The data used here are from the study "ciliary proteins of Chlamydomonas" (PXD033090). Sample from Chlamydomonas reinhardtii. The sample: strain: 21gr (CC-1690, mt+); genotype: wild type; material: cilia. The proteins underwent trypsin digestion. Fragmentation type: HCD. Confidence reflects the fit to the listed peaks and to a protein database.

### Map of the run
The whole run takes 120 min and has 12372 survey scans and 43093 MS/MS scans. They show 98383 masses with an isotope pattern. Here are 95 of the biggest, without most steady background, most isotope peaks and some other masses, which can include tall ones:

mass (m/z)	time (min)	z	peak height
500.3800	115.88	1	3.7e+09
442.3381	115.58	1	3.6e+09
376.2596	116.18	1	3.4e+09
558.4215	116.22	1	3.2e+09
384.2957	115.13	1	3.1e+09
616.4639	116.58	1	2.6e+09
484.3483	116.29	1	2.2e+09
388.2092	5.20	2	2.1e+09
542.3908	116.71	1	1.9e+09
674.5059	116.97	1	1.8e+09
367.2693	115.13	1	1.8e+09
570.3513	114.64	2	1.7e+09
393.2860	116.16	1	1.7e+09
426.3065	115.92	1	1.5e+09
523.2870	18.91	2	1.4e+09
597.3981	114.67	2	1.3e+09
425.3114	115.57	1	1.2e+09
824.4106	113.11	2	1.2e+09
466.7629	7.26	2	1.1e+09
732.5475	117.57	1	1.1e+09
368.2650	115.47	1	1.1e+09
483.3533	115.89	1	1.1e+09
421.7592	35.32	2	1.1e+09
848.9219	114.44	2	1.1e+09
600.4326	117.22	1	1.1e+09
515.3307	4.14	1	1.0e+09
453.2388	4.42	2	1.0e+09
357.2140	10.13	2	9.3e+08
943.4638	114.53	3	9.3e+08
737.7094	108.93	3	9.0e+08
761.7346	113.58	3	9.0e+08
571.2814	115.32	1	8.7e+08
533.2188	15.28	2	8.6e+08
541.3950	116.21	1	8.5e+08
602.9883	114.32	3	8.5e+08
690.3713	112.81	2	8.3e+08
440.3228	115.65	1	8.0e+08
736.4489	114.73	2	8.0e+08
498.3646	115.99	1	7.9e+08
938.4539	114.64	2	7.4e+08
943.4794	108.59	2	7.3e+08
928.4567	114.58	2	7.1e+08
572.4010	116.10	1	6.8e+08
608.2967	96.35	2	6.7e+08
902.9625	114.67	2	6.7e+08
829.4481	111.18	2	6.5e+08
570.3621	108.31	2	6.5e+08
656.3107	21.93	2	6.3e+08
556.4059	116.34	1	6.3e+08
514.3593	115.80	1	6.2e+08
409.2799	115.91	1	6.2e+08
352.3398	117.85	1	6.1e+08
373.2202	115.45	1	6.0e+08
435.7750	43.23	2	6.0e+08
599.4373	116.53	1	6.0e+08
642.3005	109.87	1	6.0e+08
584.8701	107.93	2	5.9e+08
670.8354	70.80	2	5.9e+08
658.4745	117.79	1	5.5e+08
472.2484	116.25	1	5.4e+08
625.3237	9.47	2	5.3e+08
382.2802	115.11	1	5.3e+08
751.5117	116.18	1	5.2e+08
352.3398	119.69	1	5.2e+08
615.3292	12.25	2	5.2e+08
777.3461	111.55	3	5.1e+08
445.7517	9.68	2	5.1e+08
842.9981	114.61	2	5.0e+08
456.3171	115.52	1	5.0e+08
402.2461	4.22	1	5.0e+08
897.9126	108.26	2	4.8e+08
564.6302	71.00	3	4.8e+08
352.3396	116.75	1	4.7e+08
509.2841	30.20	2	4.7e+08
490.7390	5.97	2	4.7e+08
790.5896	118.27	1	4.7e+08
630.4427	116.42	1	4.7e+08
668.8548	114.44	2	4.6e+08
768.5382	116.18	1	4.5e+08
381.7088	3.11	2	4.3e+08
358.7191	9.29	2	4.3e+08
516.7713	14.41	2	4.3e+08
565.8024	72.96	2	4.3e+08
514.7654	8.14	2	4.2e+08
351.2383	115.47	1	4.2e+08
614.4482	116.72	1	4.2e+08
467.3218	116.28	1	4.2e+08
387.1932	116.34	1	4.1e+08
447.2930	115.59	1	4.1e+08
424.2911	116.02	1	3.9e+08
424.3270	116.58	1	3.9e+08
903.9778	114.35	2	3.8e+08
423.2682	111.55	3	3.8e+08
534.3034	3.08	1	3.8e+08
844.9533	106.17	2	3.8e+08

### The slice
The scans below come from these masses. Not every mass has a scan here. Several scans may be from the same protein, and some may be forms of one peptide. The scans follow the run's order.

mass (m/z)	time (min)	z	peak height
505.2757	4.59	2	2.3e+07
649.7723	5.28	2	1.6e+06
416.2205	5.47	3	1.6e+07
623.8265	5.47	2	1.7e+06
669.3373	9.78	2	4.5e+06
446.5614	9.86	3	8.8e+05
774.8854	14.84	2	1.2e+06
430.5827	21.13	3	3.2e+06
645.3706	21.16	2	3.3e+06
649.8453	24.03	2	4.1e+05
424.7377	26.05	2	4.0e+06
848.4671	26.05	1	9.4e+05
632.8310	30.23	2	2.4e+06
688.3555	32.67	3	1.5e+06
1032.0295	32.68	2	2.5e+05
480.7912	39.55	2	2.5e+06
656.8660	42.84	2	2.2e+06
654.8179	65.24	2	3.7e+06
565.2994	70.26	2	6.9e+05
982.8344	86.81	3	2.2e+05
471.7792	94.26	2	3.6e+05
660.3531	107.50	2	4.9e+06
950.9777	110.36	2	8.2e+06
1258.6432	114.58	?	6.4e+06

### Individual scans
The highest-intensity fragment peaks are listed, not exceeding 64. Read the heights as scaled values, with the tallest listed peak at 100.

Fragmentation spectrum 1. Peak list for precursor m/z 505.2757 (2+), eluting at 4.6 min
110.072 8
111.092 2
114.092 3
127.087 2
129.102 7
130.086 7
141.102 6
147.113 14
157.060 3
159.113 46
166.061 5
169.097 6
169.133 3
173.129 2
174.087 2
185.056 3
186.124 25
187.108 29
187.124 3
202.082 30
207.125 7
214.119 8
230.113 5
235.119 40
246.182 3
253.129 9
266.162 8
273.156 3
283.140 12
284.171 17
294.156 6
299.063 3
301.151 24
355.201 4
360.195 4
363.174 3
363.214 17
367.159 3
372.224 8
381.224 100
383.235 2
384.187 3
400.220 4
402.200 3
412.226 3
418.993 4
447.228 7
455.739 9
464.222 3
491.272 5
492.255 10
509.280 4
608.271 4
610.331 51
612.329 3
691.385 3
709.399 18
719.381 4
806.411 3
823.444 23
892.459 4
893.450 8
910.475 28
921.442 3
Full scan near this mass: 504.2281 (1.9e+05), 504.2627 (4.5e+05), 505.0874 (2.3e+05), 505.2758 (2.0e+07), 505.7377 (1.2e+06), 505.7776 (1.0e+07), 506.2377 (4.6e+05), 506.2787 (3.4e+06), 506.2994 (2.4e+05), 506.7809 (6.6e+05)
Peak labels:
imm(H) 110.072
y1-H2O 129.102
y1-NH3 130.086
y1 147.113
a2 159.113
b2-H2O 169.097
int. SN-CO 174.087
int. NV-CO 186.124
b2 187.108
int. SN 202.082
int. PH-CO 207.125
int. NV 214.119
int. TQ 230.113
int. PH 235.119
y2-H2O 266.162
a3 273.156
b3-H2O 283.140
y2 284.171
b3 301.151
y6++ 355.201
y3-H2O 363.214
a4 372.224
y3 381.224
b4 400.220
int. SNVT 402.200
y7++ 412.226
y8-NH3++ 447.228
y8++ 455.739
int. TQPH 464.222
y4-H2O 491.272
y4-NH3 492.255
y4 509.280
y5 610.331
y6-H2O 691.385
y6 709.399
y7-NH3 806.411
y7 823.444
y8-H2O 892.459
y8-NH3 893.450
y8 910.475
Leading candidate: VSNVTQPHK
Match confidence: 99%

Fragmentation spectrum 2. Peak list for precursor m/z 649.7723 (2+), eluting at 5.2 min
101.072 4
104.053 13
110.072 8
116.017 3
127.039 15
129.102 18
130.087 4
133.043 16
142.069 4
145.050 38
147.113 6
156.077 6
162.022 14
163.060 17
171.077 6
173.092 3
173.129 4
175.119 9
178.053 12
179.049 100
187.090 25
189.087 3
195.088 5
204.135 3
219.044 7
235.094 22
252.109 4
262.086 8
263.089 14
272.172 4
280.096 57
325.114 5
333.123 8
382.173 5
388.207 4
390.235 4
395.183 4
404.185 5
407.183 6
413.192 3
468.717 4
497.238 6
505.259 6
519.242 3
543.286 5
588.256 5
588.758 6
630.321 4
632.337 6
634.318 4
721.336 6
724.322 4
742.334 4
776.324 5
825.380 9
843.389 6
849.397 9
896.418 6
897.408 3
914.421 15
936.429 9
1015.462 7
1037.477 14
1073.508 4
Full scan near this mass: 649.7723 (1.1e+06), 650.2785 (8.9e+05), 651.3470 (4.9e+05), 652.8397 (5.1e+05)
Peak labels: no assignments
Leading candidate: unknown

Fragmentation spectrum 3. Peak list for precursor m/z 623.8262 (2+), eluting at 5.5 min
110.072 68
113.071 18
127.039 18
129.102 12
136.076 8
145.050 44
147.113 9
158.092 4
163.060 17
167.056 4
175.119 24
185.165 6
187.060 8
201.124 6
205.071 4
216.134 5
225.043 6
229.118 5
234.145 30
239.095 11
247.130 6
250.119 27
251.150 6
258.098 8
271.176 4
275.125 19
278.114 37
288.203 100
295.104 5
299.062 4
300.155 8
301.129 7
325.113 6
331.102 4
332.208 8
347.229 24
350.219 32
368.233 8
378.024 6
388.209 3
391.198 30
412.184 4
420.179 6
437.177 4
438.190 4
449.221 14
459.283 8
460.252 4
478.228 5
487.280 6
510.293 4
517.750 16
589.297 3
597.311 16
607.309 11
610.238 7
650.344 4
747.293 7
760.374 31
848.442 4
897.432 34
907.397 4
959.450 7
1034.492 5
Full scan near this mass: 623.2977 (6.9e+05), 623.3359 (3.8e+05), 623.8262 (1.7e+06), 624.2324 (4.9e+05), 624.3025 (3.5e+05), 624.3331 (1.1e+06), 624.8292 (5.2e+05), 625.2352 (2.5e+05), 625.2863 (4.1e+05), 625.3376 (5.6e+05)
Peak labels:
imm(H) 110.072
imm(Y) 136.076
y1-NH3 158.092
y1 175.119
a2 185.165
int. DL-CO 201.124
int. DL 229.118
int. HH-CO 247.130
int. LH 251.150
y2-NH3 271.176
int. HH 275.125
y2 288.203
int. HY 301.129
b3-H2O 332.208
b3 350.219
int. LHH 388.209
int. HHY 438.190
y7++ 449.221
a4 459.283
y4 460.252
b4 487.280
y8++ 517.750
y5 597.311
b5 650.344
y6 760.374
y7 897.432
b8 959.450
y8 1034.492
Leading candidate: VLHHYHGDLR
Match confidence: 99%

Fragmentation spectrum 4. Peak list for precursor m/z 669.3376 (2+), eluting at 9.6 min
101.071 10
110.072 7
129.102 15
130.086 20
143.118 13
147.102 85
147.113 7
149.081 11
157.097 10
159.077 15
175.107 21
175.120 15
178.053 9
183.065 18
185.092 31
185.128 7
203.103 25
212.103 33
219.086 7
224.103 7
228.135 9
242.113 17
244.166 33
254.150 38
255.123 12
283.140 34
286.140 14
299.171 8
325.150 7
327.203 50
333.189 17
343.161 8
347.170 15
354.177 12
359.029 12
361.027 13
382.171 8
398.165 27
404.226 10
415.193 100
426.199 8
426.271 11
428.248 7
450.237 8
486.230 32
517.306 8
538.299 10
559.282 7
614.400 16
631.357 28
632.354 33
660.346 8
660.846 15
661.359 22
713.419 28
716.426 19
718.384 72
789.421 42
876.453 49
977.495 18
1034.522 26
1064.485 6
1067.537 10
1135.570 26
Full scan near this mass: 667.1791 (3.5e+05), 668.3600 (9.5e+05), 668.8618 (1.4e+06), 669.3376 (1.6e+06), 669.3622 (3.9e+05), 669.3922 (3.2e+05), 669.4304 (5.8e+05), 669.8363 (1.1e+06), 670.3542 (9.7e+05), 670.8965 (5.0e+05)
Peak labels:
a2 175.107
y1 175.120
b2-H2O 185.092
b2 203.103
b3-H2O 286.140
y3 333.189
b4-H2O 343.161
y4 404.226
y5 517.306
y13-H2O++ 559.282
y7 661.359
y8 718.384
y9 789.421
y10 876.453
y11 977.495
y12 1034.522
y13 1135.570
Leading candidate: TTTGTSAGGSLAASR
Match confidence: 99%

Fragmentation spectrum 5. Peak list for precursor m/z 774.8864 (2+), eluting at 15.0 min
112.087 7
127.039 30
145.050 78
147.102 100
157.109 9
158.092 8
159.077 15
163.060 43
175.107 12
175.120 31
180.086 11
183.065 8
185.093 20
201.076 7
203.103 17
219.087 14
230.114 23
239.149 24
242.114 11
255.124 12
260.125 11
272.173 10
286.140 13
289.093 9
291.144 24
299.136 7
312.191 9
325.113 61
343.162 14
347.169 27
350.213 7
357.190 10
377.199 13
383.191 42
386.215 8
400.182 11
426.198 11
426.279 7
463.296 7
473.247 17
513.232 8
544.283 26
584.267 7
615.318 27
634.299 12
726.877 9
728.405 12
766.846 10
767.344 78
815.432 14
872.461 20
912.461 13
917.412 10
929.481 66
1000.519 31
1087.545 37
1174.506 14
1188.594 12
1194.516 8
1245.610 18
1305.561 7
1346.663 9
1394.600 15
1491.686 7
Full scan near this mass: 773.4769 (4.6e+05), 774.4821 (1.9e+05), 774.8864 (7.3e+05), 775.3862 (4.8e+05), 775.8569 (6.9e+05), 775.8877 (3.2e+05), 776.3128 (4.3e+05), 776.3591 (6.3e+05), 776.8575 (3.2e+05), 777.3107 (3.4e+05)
Compared with scan 4, the neutral mass is about 211.10 Da heavier. Shared peaks include scan 4's b2. Moved by the same mass: scan 4's y1 to 386.215 (y3 here), y3 to 544.283 (y5 here), y4 to 615.318 (y6 here), y5 to 728.405 (y7 here), y7 to 872.461 (y9 here).
Peak labels:
imm(R-NH3) 112.087
a2 175.107
b2-H2O 185.093
b2 203.103
y2 230.114
int. TTG-H2O 242.114
int. TTG 260.125
b3-H2O 286.140
b4-H2O 343.162
y3 386.215
y4 473.247
y5 544.283
y6 615.318
y7 728.405
y8 815.432
y9 872.461
y10-NH3 912.461
y10 929.481
y11 1000.519
y12 1087.545
y13 1188.594
y14 1245.610
y15 1346.663
Leading candidate: TTTGTSAGGSLAASRPN
Match confidence: 99%

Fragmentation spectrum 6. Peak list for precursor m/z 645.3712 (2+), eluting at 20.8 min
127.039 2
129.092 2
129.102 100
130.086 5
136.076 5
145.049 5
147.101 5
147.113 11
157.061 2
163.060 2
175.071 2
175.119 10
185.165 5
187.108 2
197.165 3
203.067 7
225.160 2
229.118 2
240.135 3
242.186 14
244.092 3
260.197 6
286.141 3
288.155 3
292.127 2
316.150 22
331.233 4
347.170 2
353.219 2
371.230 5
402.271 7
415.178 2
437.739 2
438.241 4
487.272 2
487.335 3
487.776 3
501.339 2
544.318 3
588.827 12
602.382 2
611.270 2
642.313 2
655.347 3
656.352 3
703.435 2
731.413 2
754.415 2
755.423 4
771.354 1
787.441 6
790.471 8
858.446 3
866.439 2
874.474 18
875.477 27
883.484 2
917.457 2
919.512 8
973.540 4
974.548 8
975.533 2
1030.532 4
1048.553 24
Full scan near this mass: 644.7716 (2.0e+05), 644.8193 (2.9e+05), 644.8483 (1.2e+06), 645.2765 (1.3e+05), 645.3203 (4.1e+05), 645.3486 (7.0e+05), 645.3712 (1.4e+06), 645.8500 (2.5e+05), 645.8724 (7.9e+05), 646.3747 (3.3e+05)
Peak labels:
y1-H2O 129.102
y1-NH3 130.086
y1 147.113
b2-NH3 225.160
b2 242.186
y2 260.197
y3 331.233
b3-H2O 353.219
b3 371.230
y4 402.271
y5 501.339
y11++ 588.827
y6 602.382
y7 703.435
y8 790.471
y9 919.512
y10 1048.553
Leading candidate: LKEESTTVAALK
Match confidence: 99%
Probable second peptide in the scan: SDLVSGNEALKR (2+), giving y1 175.119, b2 203.067, b3 316.150, y4 487.335, y7 787.441, y8 874.474, y9 973.540

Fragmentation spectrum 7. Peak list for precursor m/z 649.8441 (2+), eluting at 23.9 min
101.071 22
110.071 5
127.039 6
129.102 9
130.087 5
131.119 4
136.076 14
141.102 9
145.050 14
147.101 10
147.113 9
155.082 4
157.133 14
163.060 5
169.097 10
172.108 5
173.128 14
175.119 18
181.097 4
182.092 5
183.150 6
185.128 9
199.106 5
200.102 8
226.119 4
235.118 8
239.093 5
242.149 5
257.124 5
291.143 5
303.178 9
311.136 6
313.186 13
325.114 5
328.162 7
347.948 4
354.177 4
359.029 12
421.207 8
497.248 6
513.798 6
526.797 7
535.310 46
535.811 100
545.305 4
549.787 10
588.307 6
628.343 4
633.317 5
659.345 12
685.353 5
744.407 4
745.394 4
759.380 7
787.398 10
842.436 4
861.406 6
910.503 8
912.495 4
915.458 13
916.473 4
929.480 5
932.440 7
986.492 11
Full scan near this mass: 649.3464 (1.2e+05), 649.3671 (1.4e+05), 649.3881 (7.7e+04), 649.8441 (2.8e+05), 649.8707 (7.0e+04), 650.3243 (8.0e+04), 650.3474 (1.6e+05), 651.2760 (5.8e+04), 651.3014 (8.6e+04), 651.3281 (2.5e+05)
Peak labels:
imm(Q) 101.071
a2 157.133
y1 175.119
b2 185.128
b3 313.186
y6 588.307
y7 659.345
y8 787.398
y9 915.458
y10 986.492
Leading candidate: ALQAQQAAEAAAR
Match confidence: 99%

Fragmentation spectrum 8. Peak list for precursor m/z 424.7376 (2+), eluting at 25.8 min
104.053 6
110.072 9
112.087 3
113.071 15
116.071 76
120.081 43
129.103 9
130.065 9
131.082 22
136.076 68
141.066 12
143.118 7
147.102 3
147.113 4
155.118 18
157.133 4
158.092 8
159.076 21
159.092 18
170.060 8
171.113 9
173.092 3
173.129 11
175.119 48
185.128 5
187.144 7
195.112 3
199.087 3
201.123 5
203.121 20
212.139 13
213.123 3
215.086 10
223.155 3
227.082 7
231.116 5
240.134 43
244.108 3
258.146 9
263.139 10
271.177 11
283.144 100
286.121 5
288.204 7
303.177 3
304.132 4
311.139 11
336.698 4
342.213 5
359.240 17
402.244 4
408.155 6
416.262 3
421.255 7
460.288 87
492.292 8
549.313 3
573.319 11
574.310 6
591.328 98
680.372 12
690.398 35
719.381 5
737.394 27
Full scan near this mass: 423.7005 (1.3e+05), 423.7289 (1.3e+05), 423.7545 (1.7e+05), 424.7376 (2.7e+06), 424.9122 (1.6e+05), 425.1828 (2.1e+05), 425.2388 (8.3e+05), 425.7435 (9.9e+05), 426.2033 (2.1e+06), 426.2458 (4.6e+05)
Peak labels:
imm(M) 104.053
imm(R-NH3) 112.087
a2 131.082
b2-H2O 141.066
int. AL-CO 157.133
y1-NH3 158.092
b2 159.076
int. TA 173.092
int. TV-CO 173.129
y1 175.119
int. AL 185.128
int. TV 201.123
int. VM-CO 203.121
int. VM 231.116
b3-H2O 240.134
b3 258.146
y2-NH3 271.177
int. MTA-H2O 286.121
y2 288.204
int. MTA 304.132
y6-H2O++ 336.698
y3-NH3 342.213
y3 359.240
y4 460.288
y5-H2O 573.319
y5 591.328
y6 690.398
Leading candidate: GTVMTALR
Match confidence: 99%

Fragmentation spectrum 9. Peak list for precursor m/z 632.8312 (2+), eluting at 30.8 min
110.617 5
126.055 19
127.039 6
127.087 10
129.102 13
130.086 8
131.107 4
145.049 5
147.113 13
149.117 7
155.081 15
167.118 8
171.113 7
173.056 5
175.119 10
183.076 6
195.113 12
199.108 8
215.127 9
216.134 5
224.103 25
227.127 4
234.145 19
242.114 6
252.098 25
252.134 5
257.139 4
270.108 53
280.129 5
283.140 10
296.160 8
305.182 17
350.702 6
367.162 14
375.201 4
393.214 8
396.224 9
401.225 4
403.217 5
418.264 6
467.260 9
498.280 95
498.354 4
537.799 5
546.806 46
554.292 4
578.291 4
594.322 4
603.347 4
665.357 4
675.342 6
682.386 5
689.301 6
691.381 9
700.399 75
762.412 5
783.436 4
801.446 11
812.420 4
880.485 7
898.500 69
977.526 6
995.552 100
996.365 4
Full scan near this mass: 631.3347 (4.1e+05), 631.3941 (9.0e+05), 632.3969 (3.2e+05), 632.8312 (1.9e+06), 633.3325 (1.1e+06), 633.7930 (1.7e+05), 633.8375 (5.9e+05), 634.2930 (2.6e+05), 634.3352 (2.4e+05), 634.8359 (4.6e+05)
Peak labels:
int. GP-CO 127.087
y1-H2O 129.102
y1-NH3 130.086
y1 147.113
int. GP 155.081
int. PP-CO 167.118
int. PT-CO 171.113
b2 173.056
int. PP 195.113
int. PT 199.108
y2-H2O 216.134
y2 234.145
a3 242.114
b3-H2O 252.098
int. GPP 252.134
b3 270.108
int. PGGA 283.140
int. PPT 296.160
y3 305.182
y8++ 350.702
b4 367.162
int. PPPT 393.214
int. PGGAI 396.224
y9++ 401.225
y4 418.264
int. PGGAIA 467.260
y11++ 498.280
y12-H2O++ 537.799
y12++ 546.806
y7 603.347
y8-H2O 682.386
y8 700.399
y9-H2O 783.436
y9 801.446
y10-H2O 880.485
y10 898.500
y11 995.552
Leading candidate: DGPPPTPGGAIASK
Match confidence: 99%

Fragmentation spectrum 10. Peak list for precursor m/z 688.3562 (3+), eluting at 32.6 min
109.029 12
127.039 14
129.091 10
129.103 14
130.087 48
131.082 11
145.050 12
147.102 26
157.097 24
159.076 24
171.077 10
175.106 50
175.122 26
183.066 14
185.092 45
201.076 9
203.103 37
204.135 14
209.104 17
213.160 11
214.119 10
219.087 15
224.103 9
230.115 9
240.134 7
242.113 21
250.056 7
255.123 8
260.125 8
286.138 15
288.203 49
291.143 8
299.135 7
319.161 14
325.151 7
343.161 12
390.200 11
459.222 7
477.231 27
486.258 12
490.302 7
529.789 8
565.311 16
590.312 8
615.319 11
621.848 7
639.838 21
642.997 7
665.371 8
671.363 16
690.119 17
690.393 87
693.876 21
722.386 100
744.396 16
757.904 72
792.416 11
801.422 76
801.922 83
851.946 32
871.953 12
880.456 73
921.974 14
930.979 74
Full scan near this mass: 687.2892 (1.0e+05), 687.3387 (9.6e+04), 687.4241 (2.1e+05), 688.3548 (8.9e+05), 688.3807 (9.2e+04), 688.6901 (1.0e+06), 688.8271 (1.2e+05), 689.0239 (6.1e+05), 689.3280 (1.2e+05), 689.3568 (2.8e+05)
Peak labels:
int. TG-CO 131.082
int. TG 159.076
a2 175.106
y1 175.122
b2-H2O 185.092
b2 203.103
int. AAS 230.115
int. TTG-H2O 242.113
int. TTG 260.125
b3-H2O 286.138
int. PNS 299.135
b4-H2O 343.161
y10++ 529.789
y11++ 565.311
y12++ 621.848
y13++ 665.371
y14++ 693.876
y15++ 722.386
y7 744.396
y16++ 757.904
y17-H2O++ 792.416
y17++ 801.422
y17++ isotope 801.922
y18++ 851.946
y19++ 880.456
y20-H2O++ 921.974
y20++ 930.979
Leading candidate: TTTGTSAGGSLAASRPNSALSR
Match confidence: 99%

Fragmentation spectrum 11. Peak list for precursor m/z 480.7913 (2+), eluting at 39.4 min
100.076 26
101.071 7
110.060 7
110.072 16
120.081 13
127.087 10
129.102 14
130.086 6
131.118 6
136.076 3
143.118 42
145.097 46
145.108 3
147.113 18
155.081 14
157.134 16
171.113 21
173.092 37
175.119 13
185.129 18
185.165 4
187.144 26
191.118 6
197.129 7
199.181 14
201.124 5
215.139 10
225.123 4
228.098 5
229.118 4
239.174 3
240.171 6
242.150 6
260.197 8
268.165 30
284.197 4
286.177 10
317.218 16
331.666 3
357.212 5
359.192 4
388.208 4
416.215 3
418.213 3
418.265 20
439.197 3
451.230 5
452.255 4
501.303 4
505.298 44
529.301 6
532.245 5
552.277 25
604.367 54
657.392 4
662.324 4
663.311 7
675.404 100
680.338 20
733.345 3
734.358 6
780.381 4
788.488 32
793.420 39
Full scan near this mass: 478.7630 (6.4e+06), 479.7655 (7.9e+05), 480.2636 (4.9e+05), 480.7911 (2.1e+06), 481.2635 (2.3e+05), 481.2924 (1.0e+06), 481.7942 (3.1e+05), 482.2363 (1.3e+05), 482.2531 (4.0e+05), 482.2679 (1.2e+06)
Peak labels:
y1-H2O 129.102
y1-NH3 130.086
int. AV-CO 143.118
a2 145.097
y1 147.113
b2-H2O 155.081
int. IA-CO 157.134
int. AV 171.113
b2 173.092
int. IA 185.129
int. TI-CO 187.144
int. TI-H2O 197.129
int. TI 215.139
y2 260.197
b3-H2O 268.165
int. IAV 284.197
b3 286.177
y3 317.218
b4 357.212
int. AVST 359.192
y4 418.265
y5 505.298
y6 604.367
y7-H2O 657.392
y7 675.404
y8 788.488
Leading candidate: ATIAVSTGLK
Match confidence: 99%

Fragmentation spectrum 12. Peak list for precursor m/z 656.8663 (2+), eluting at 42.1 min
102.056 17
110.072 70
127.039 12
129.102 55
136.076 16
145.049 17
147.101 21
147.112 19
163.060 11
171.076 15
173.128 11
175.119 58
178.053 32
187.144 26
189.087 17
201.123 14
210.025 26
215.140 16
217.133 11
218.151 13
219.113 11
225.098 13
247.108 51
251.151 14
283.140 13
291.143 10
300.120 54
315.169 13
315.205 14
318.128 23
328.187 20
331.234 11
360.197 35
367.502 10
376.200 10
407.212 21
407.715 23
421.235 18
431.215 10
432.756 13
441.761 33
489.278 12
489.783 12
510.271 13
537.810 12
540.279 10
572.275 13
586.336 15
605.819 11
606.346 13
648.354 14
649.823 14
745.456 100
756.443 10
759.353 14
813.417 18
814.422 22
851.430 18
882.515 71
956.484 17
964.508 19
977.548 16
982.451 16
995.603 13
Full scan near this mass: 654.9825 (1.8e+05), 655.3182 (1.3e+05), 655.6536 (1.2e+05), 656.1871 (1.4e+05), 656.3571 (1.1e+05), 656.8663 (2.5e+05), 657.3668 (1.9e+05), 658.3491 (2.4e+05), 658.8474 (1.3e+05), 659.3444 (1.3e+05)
Peak labels:
imm(E) 102.056
imm(H) 110.072
b2-H2O 171.076
y1 175.119
b2 189.087
b3-H2O 300.120
b3 318.128
b4 431.215
y8-H2O++ 432.756
y8++ 441.761
y9-NH3++ 489.783
y11++ 606.346
p-NH3++ 648.354
y7 745.456
y8 882.515
y9 995.603
Leading candidate: TSELHSSLLVAR
Match confidence: 99%

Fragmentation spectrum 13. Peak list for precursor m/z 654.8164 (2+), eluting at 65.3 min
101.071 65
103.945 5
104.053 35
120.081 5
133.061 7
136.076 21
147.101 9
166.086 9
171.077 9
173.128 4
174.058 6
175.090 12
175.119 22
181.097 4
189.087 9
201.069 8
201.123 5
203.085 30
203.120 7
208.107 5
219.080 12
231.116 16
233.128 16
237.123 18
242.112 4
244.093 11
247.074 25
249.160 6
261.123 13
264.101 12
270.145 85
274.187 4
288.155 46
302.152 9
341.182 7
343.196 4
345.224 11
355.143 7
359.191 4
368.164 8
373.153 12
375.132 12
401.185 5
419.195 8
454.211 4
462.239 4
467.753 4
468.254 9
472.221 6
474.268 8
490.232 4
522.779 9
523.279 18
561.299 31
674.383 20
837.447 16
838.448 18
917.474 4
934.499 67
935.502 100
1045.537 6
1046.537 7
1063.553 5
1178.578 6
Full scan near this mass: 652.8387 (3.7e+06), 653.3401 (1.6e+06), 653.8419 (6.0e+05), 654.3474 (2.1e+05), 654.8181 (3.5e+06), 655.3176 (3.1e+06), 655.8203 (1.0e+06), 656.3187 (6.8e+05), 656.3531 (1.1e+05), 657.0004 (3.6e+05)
Peak labels:
imm(Q) 101.071
imm(M) 104.053
imm(Y) 136.076
y1 175.119
a2 219.080
b2 247.074
y2 274.187
y3 345.224
b3 375.132
y8++ 467.753
y4 474.268
y9-H2O++ 522.779
y5 561.299
y6 674.383
y7 837.447
y8-NH3 917.474
y8 934.499
y9-NH3 1045.537
y9-NH3 isotope 1046.537
Leading candidate: MDQPYLSEAVR
Match confidence: 99%

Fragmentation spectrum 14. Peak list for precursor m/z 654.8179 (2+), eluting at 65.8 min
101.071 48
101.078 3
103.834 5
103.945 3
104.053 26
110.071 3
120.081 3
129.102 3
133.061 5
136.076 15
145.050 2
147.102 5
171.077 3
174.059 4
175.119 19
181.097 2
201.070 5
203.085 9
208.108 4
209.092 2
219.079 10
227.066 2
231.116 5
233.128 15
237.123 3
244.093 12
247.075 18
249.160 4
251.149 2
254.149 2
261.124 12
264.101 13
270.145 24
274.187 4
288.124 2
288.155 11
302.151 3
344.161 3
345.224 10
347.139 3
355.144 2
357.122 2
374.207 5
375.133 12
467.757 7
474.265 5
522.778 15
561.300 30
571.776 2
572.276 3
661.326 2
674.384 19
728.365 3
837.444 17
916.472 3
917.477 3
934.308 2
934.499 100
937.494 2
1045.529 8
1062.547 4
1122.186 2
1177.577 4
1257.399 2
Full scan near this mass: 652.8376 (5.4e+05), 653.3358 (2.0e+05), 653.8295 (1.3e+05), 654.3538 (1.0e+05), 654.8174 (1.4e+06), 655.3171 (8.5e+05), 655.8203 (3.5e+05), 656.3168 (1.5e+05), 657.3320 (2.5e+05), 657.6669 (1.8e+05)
The same precursor as scan 13. Recurring here: scan 13's y2, y3, y4, y5, y6, y7, y8 and y8++.
Peak labels:
imm(Q) 101.071
imm(M) 104.053
imm(Y) 136.076
y1 175.119
a2 219.079
int. PY-CO 233.128
int. DQ 244.093
b2 247.075
int. PY 261.124
y2 274.187
y3 345.224
a3 347.139
b3-H2O 357.122
int. PYL 374.207
b3 375.133
y8++ 467.757
y4 474.265
y9-H2O++ 522.778
y5 561.300
y6 674.384
y7 837.444
y8-NH3 917.477
y8 934.499
y9-NH3 1045.529
y9 1062.547
y10 1177.577
Leading candidate: MDQPYLSEAVR
Match confidence: 99%

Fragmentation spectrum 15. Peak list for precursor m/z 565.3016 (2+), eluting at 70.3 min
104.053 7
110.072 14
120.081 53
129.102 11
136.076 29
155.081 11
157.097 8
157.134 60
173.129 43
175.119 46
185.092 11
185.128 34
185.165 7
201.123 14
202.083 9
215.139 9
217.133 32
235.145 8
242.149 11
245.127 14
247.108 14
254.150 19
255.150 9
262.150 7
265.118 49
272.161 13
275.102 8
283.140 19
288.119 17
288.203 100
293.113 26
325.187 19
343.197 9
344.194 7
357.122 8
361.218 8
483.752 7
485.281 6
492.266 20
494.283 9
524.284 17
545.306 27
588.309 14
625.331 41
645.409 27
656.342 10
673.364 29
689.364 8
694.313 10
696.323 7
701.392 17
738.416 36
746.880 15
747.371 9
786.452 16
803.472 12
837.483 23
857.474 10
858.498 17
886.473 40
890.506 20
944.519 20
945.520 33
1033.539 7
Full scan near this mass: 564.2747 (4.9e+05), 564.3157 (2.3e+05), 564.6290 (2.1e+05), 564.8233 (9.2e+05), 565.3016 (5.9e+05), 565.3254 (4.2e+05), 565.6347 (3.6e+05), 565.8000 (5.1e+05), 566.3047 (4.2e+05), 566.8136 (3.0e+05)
Peak labels:
imm(Y) 136.076
y1 175.119
y2-NH3 245.127
y2 262.150
a2 265.118
b2-H2O 275.102
b2 293.113
y3-NH3 344.194
y3 361.218
y8-NH3++ 492.266
y4 524.284
b5-H2O 588.309
y5 625.331
y6 738.416
y7 837.483
Leading candidate: EYVLTYVSR
Match confidence: 99%
Probable second peptide in the scan: ALSAIQGLAER (2+), giving b2 185.128, b3 272.161, b4 343.197, y5 545.306, y6 673.364, y7 786.452, y9 944.519

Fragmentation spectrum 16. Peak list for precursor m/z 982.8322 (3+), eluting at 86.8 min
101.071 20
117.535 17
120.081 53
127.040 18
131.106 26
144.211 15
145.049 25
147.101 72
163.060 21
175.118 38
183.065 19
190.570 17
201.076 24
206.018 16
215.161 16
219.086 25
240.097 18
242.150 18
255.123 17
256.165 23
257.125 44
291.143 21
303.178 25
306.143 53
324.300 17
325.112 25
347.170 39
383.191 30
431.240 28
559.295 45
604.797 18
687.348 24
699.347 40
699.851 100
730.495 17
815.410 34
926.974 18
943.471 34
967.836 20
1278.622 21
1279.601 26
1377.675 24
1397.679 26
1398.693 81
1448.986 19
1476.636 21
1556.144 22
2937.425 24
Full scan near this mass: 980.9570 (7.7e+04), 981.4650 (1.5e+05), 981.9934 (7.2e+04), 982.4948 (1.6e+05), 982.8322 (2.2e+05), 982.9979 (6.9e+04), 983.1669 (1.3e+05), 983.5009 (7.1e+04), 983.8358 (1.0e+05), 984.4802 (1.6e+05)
Peak labels:
imm(Q) 101.071
y1 175.118
int. AAV 242.150
b3 256.165
y2 303.178
y3 431.240
y4 559.295
y5 687.348
y6 815.410
y7 943.471
b15 1278.622
b16 1377.675
Leading candidate: AALASAMGAHPSAAAVLQQQQQQQQQQR at M+1
Match confidence: 85%

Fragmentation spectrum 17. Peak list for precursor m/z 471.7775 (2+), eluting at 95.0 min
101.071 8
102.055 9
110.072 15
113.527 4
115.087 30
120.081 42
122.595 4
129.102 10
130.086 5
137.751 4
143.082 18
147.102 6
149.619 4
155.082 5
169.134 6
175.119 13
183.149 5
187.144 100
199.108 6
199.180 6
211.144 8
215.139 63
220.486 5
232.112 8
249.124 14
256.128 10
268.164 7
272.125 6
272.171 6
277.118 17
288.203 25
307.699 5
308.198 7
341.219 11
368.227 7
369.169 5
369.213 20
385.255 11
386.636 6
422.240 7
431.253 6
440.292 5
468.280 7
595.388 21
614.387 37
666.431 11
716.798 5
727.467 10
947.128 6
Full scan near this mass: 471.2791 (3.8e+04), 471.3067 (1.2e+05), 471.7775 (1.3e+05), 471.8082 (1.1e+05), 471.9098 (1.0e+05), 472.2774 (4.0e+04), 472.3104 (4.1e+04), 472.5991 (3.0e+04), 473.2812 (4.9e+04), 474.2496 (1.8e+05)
Peak labels:
imm(E) 102.055
imm(F) 120.081
y1 175.119
a2 249.124
b2 277.118
y2 288.203
int. PLP 308.198
y3-NH3 368.227
y3 385.255
y5 595.388
y6 666.431
Leading candidate: FEAPLPLR
Match confidence: 75%

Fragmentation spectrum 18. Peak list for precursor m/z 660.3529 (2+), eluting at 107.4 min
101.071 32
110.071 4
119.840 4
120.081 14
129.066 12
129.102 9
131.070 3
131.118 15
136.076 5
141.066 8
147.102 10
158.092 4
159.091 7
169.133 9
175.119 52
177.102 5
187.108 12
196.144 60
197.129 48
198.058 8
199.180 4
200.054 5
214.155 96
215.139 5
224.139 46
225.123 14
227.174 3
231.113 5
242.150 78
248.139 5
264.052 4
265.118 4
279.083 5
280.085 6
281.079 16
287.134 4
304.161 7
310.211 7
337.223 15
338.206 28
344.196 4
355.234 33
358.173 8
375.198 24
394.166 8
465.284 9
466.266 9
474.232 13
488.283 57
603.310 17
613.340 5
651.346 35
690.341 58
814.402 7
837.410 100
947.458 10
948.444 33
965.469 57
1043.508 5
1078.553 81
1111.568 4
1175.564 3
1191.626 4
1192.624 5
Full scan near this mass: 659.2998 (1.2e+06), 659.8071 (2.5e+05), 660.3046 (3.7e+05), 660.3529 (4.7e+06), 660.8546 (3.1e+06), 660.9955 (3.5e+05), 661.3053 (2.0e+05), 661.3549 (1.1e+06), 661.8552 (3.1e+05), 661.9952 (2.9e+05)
Peak labels:
a1 101.071
imm(F) 120.081
y1-NH3 158.092
y1 175.119
int. LL-CO 199.180
a2 214.155
b2-H2O 224.139
b2-NH3 225.123
int. LL 227.174
b2 242.150
y2-NH3 287.134
y2 304.161
b3-H2O 337.223
b3-NH3 338.206
b3 355.234
y3-NH3 358.173
y3 375.198
b4-H2O 465.284
b4-NH3 466.266
y8-H2O++ 474.232
y4 488.283
y5 603.310
b5-NH3 613.340
p-H2O++ 651.346
y6 690.341
b7-H2O 814.402
y7 837.410
y8-H2O 947.458
y8-NH3 948.444
y8 965.469
y9 1078.553
y10 1191.626
y10 isotope 1192.624
Leading candidate: QLLQFSDIAER
Match confidence: 99%

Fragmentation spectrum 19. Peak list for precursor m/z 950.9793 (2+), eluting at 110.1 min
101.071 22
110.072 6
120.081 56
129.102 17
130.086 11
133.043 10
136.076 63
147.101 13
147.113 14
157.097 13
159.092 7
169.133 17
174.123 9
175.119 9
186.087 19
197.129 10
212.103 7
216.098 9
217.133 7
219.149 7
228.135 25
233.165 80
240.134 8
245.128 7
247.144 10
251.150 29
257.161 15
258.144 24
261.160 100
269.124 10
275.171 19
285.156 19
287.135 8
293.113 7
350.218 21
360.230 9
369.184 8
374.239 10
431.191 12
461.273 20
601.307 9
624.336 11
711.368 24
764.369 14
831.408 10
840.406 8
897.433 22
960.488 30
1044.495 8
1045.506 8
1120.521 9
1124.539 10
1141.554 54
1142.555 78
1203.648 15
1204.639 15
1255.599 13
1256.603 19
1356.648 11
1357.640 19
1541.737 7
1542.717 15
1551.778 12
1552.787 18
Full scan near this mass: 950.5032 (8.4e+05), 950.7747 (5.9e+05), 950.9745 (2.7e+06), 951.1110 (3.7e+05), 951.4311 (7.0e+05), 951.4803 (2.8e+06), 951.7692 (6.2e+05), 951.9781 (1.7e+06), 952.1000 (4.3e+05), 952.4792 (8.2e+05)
Peak labels:
imm(Q) 101.071
imm(F) 120.081
y1-H2O 129.102
y1-NH3 130.086
imm(Y) 136.076
y1 147.113
int. VG 157.097
int. GQ 186.087
int. NP 212.103
int. TN 216.098
int. PF-CO 217.133
int. FV-CO 219.149
int. VQ 228.135
a2 233.165
int. PF 245.128
int. FV 247.144
y2-H2O 257.161
y2-NH3 258.144
b2 261.160
int. GQT-H2O 269.124
y2 275.171
int. VGQ 285.156
int. GQT 287.135
b3 360.230
y3 374.239
int. PFGE 431.191
y4 461.273
y5 624.336
y6 711.368
y7 840.406
y8 897.433
y9 1044.495
y9 isotope 1045.506
y10 1141.554
y11 1255.599
y12 1356.648
y14 1541.737
Leading candidate: LFVGQTNPFGESYSVQK
Match confidence: 99%

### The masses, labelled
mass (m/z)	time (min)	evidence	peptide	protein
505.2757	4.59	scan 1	VSNVTQPHK	Uncharacterized protein (A0A2K3E1D8)
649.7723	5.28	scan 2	unknown	-
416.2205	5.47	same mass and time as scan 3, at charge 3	VLHHYHGDLR	Uncharacterized protein (A0A2K3E1D8)
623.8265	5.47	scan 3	VLHHYHGDLR	Uncharacterized protein (A0A2K3E1D8)
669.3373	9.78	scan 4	TTTGTSAGGSLAASR	Uncharacterized protein (A0A2K3E1D8)
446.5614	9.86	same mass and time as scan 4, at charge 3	TTTGTSAGGSLAASR	Uncharacterized protein (A0A2K3E1D8)
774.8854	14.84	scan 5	TTTGTSAGGSLAASRPN	Uncharacterized protein (A0A2K3E1D8)
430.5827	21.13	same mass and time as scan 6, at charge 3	LKEESTTVAALK	Uncharacterized protein (A0A2K3E1D8)
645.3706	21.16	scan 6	LKEESTTVAALK	Uncharacterized protein (A0A2K3E1D8)
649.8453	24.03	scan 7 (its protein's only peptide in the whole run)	ALQAQQAAEAAAR	Peptidase S9 prolyl oligopeptidase catalytic domain-containing protein (A0A2K3CVC6) (rests on one peptide)
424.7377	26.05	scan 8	GTVMTALR	Uncharacterized protein (A0A2K3E1D8)
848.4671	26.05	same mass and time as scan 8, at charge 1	GTVMTALR	Uncharacterized protein (A0A2K3E1D8)
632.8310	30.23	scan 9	DGPPPTPGGAIASK	Uncharacterized protein (A0A2K3E1D8)
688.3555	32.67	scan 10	TTTGTSAGGSLAASRPNSALSR	Uncharacterized protein (A0A2K3E1D8)
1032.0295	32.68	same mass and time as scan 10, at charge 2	TTTGTSAGGSLAASRPNSALSR	Uncharacterized protein (A0A2K3E1D8)
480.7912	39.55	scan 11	ATIAVSTGLK	Uncharacterized protein (A0A2K3E1D8)
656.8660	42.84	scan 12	TSELHSSLLVAR	Uncharacterized protein (A0A2K3E1D8)
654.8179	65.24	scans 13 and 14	MDQPYLSEAVR	Uncharacterized protein (A0A2K3E1D8)
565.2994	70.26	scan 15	EYVLTYVSR	Uncharacterized protein (A0A2K3E1D8)
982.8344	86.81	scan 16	AALASAMGAHPSAAAVLQQQQQQQQQQR at M+1	Kinesin motor domain-containing protein (A0A2K3CNE1)
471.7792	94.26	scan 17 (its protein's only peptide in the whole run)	FEAPLPLR (uncertain)	TOG domain-containing protein (A0A2K3DXK9), if the peptide is right (rests on one peptide)
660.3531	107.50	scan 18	QLLQFSDIAER	Uncharacterized protein (A0A2K3E1D8)
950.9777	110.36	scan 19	LFVGQTNPFGESYSVQK	Uncharacterized protein (A0A2K3E1D8)
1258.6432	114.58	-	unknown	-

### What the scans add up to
- Scans 1, 3, 4, 5, 6, 8, 9, 10, 11, 12, 13, 14, 15, 18 and 19: 14 peptides of Uncharacterized protein (CHLRE_02g091900v5, A0A2K3E1D8). These scans cover residues 723-734, 777-784, 811-822, 824-834, 858-884, 928-936, 984-1003, 1026-1039, 1048-1057 and 1065-1086 of its 1109 residues.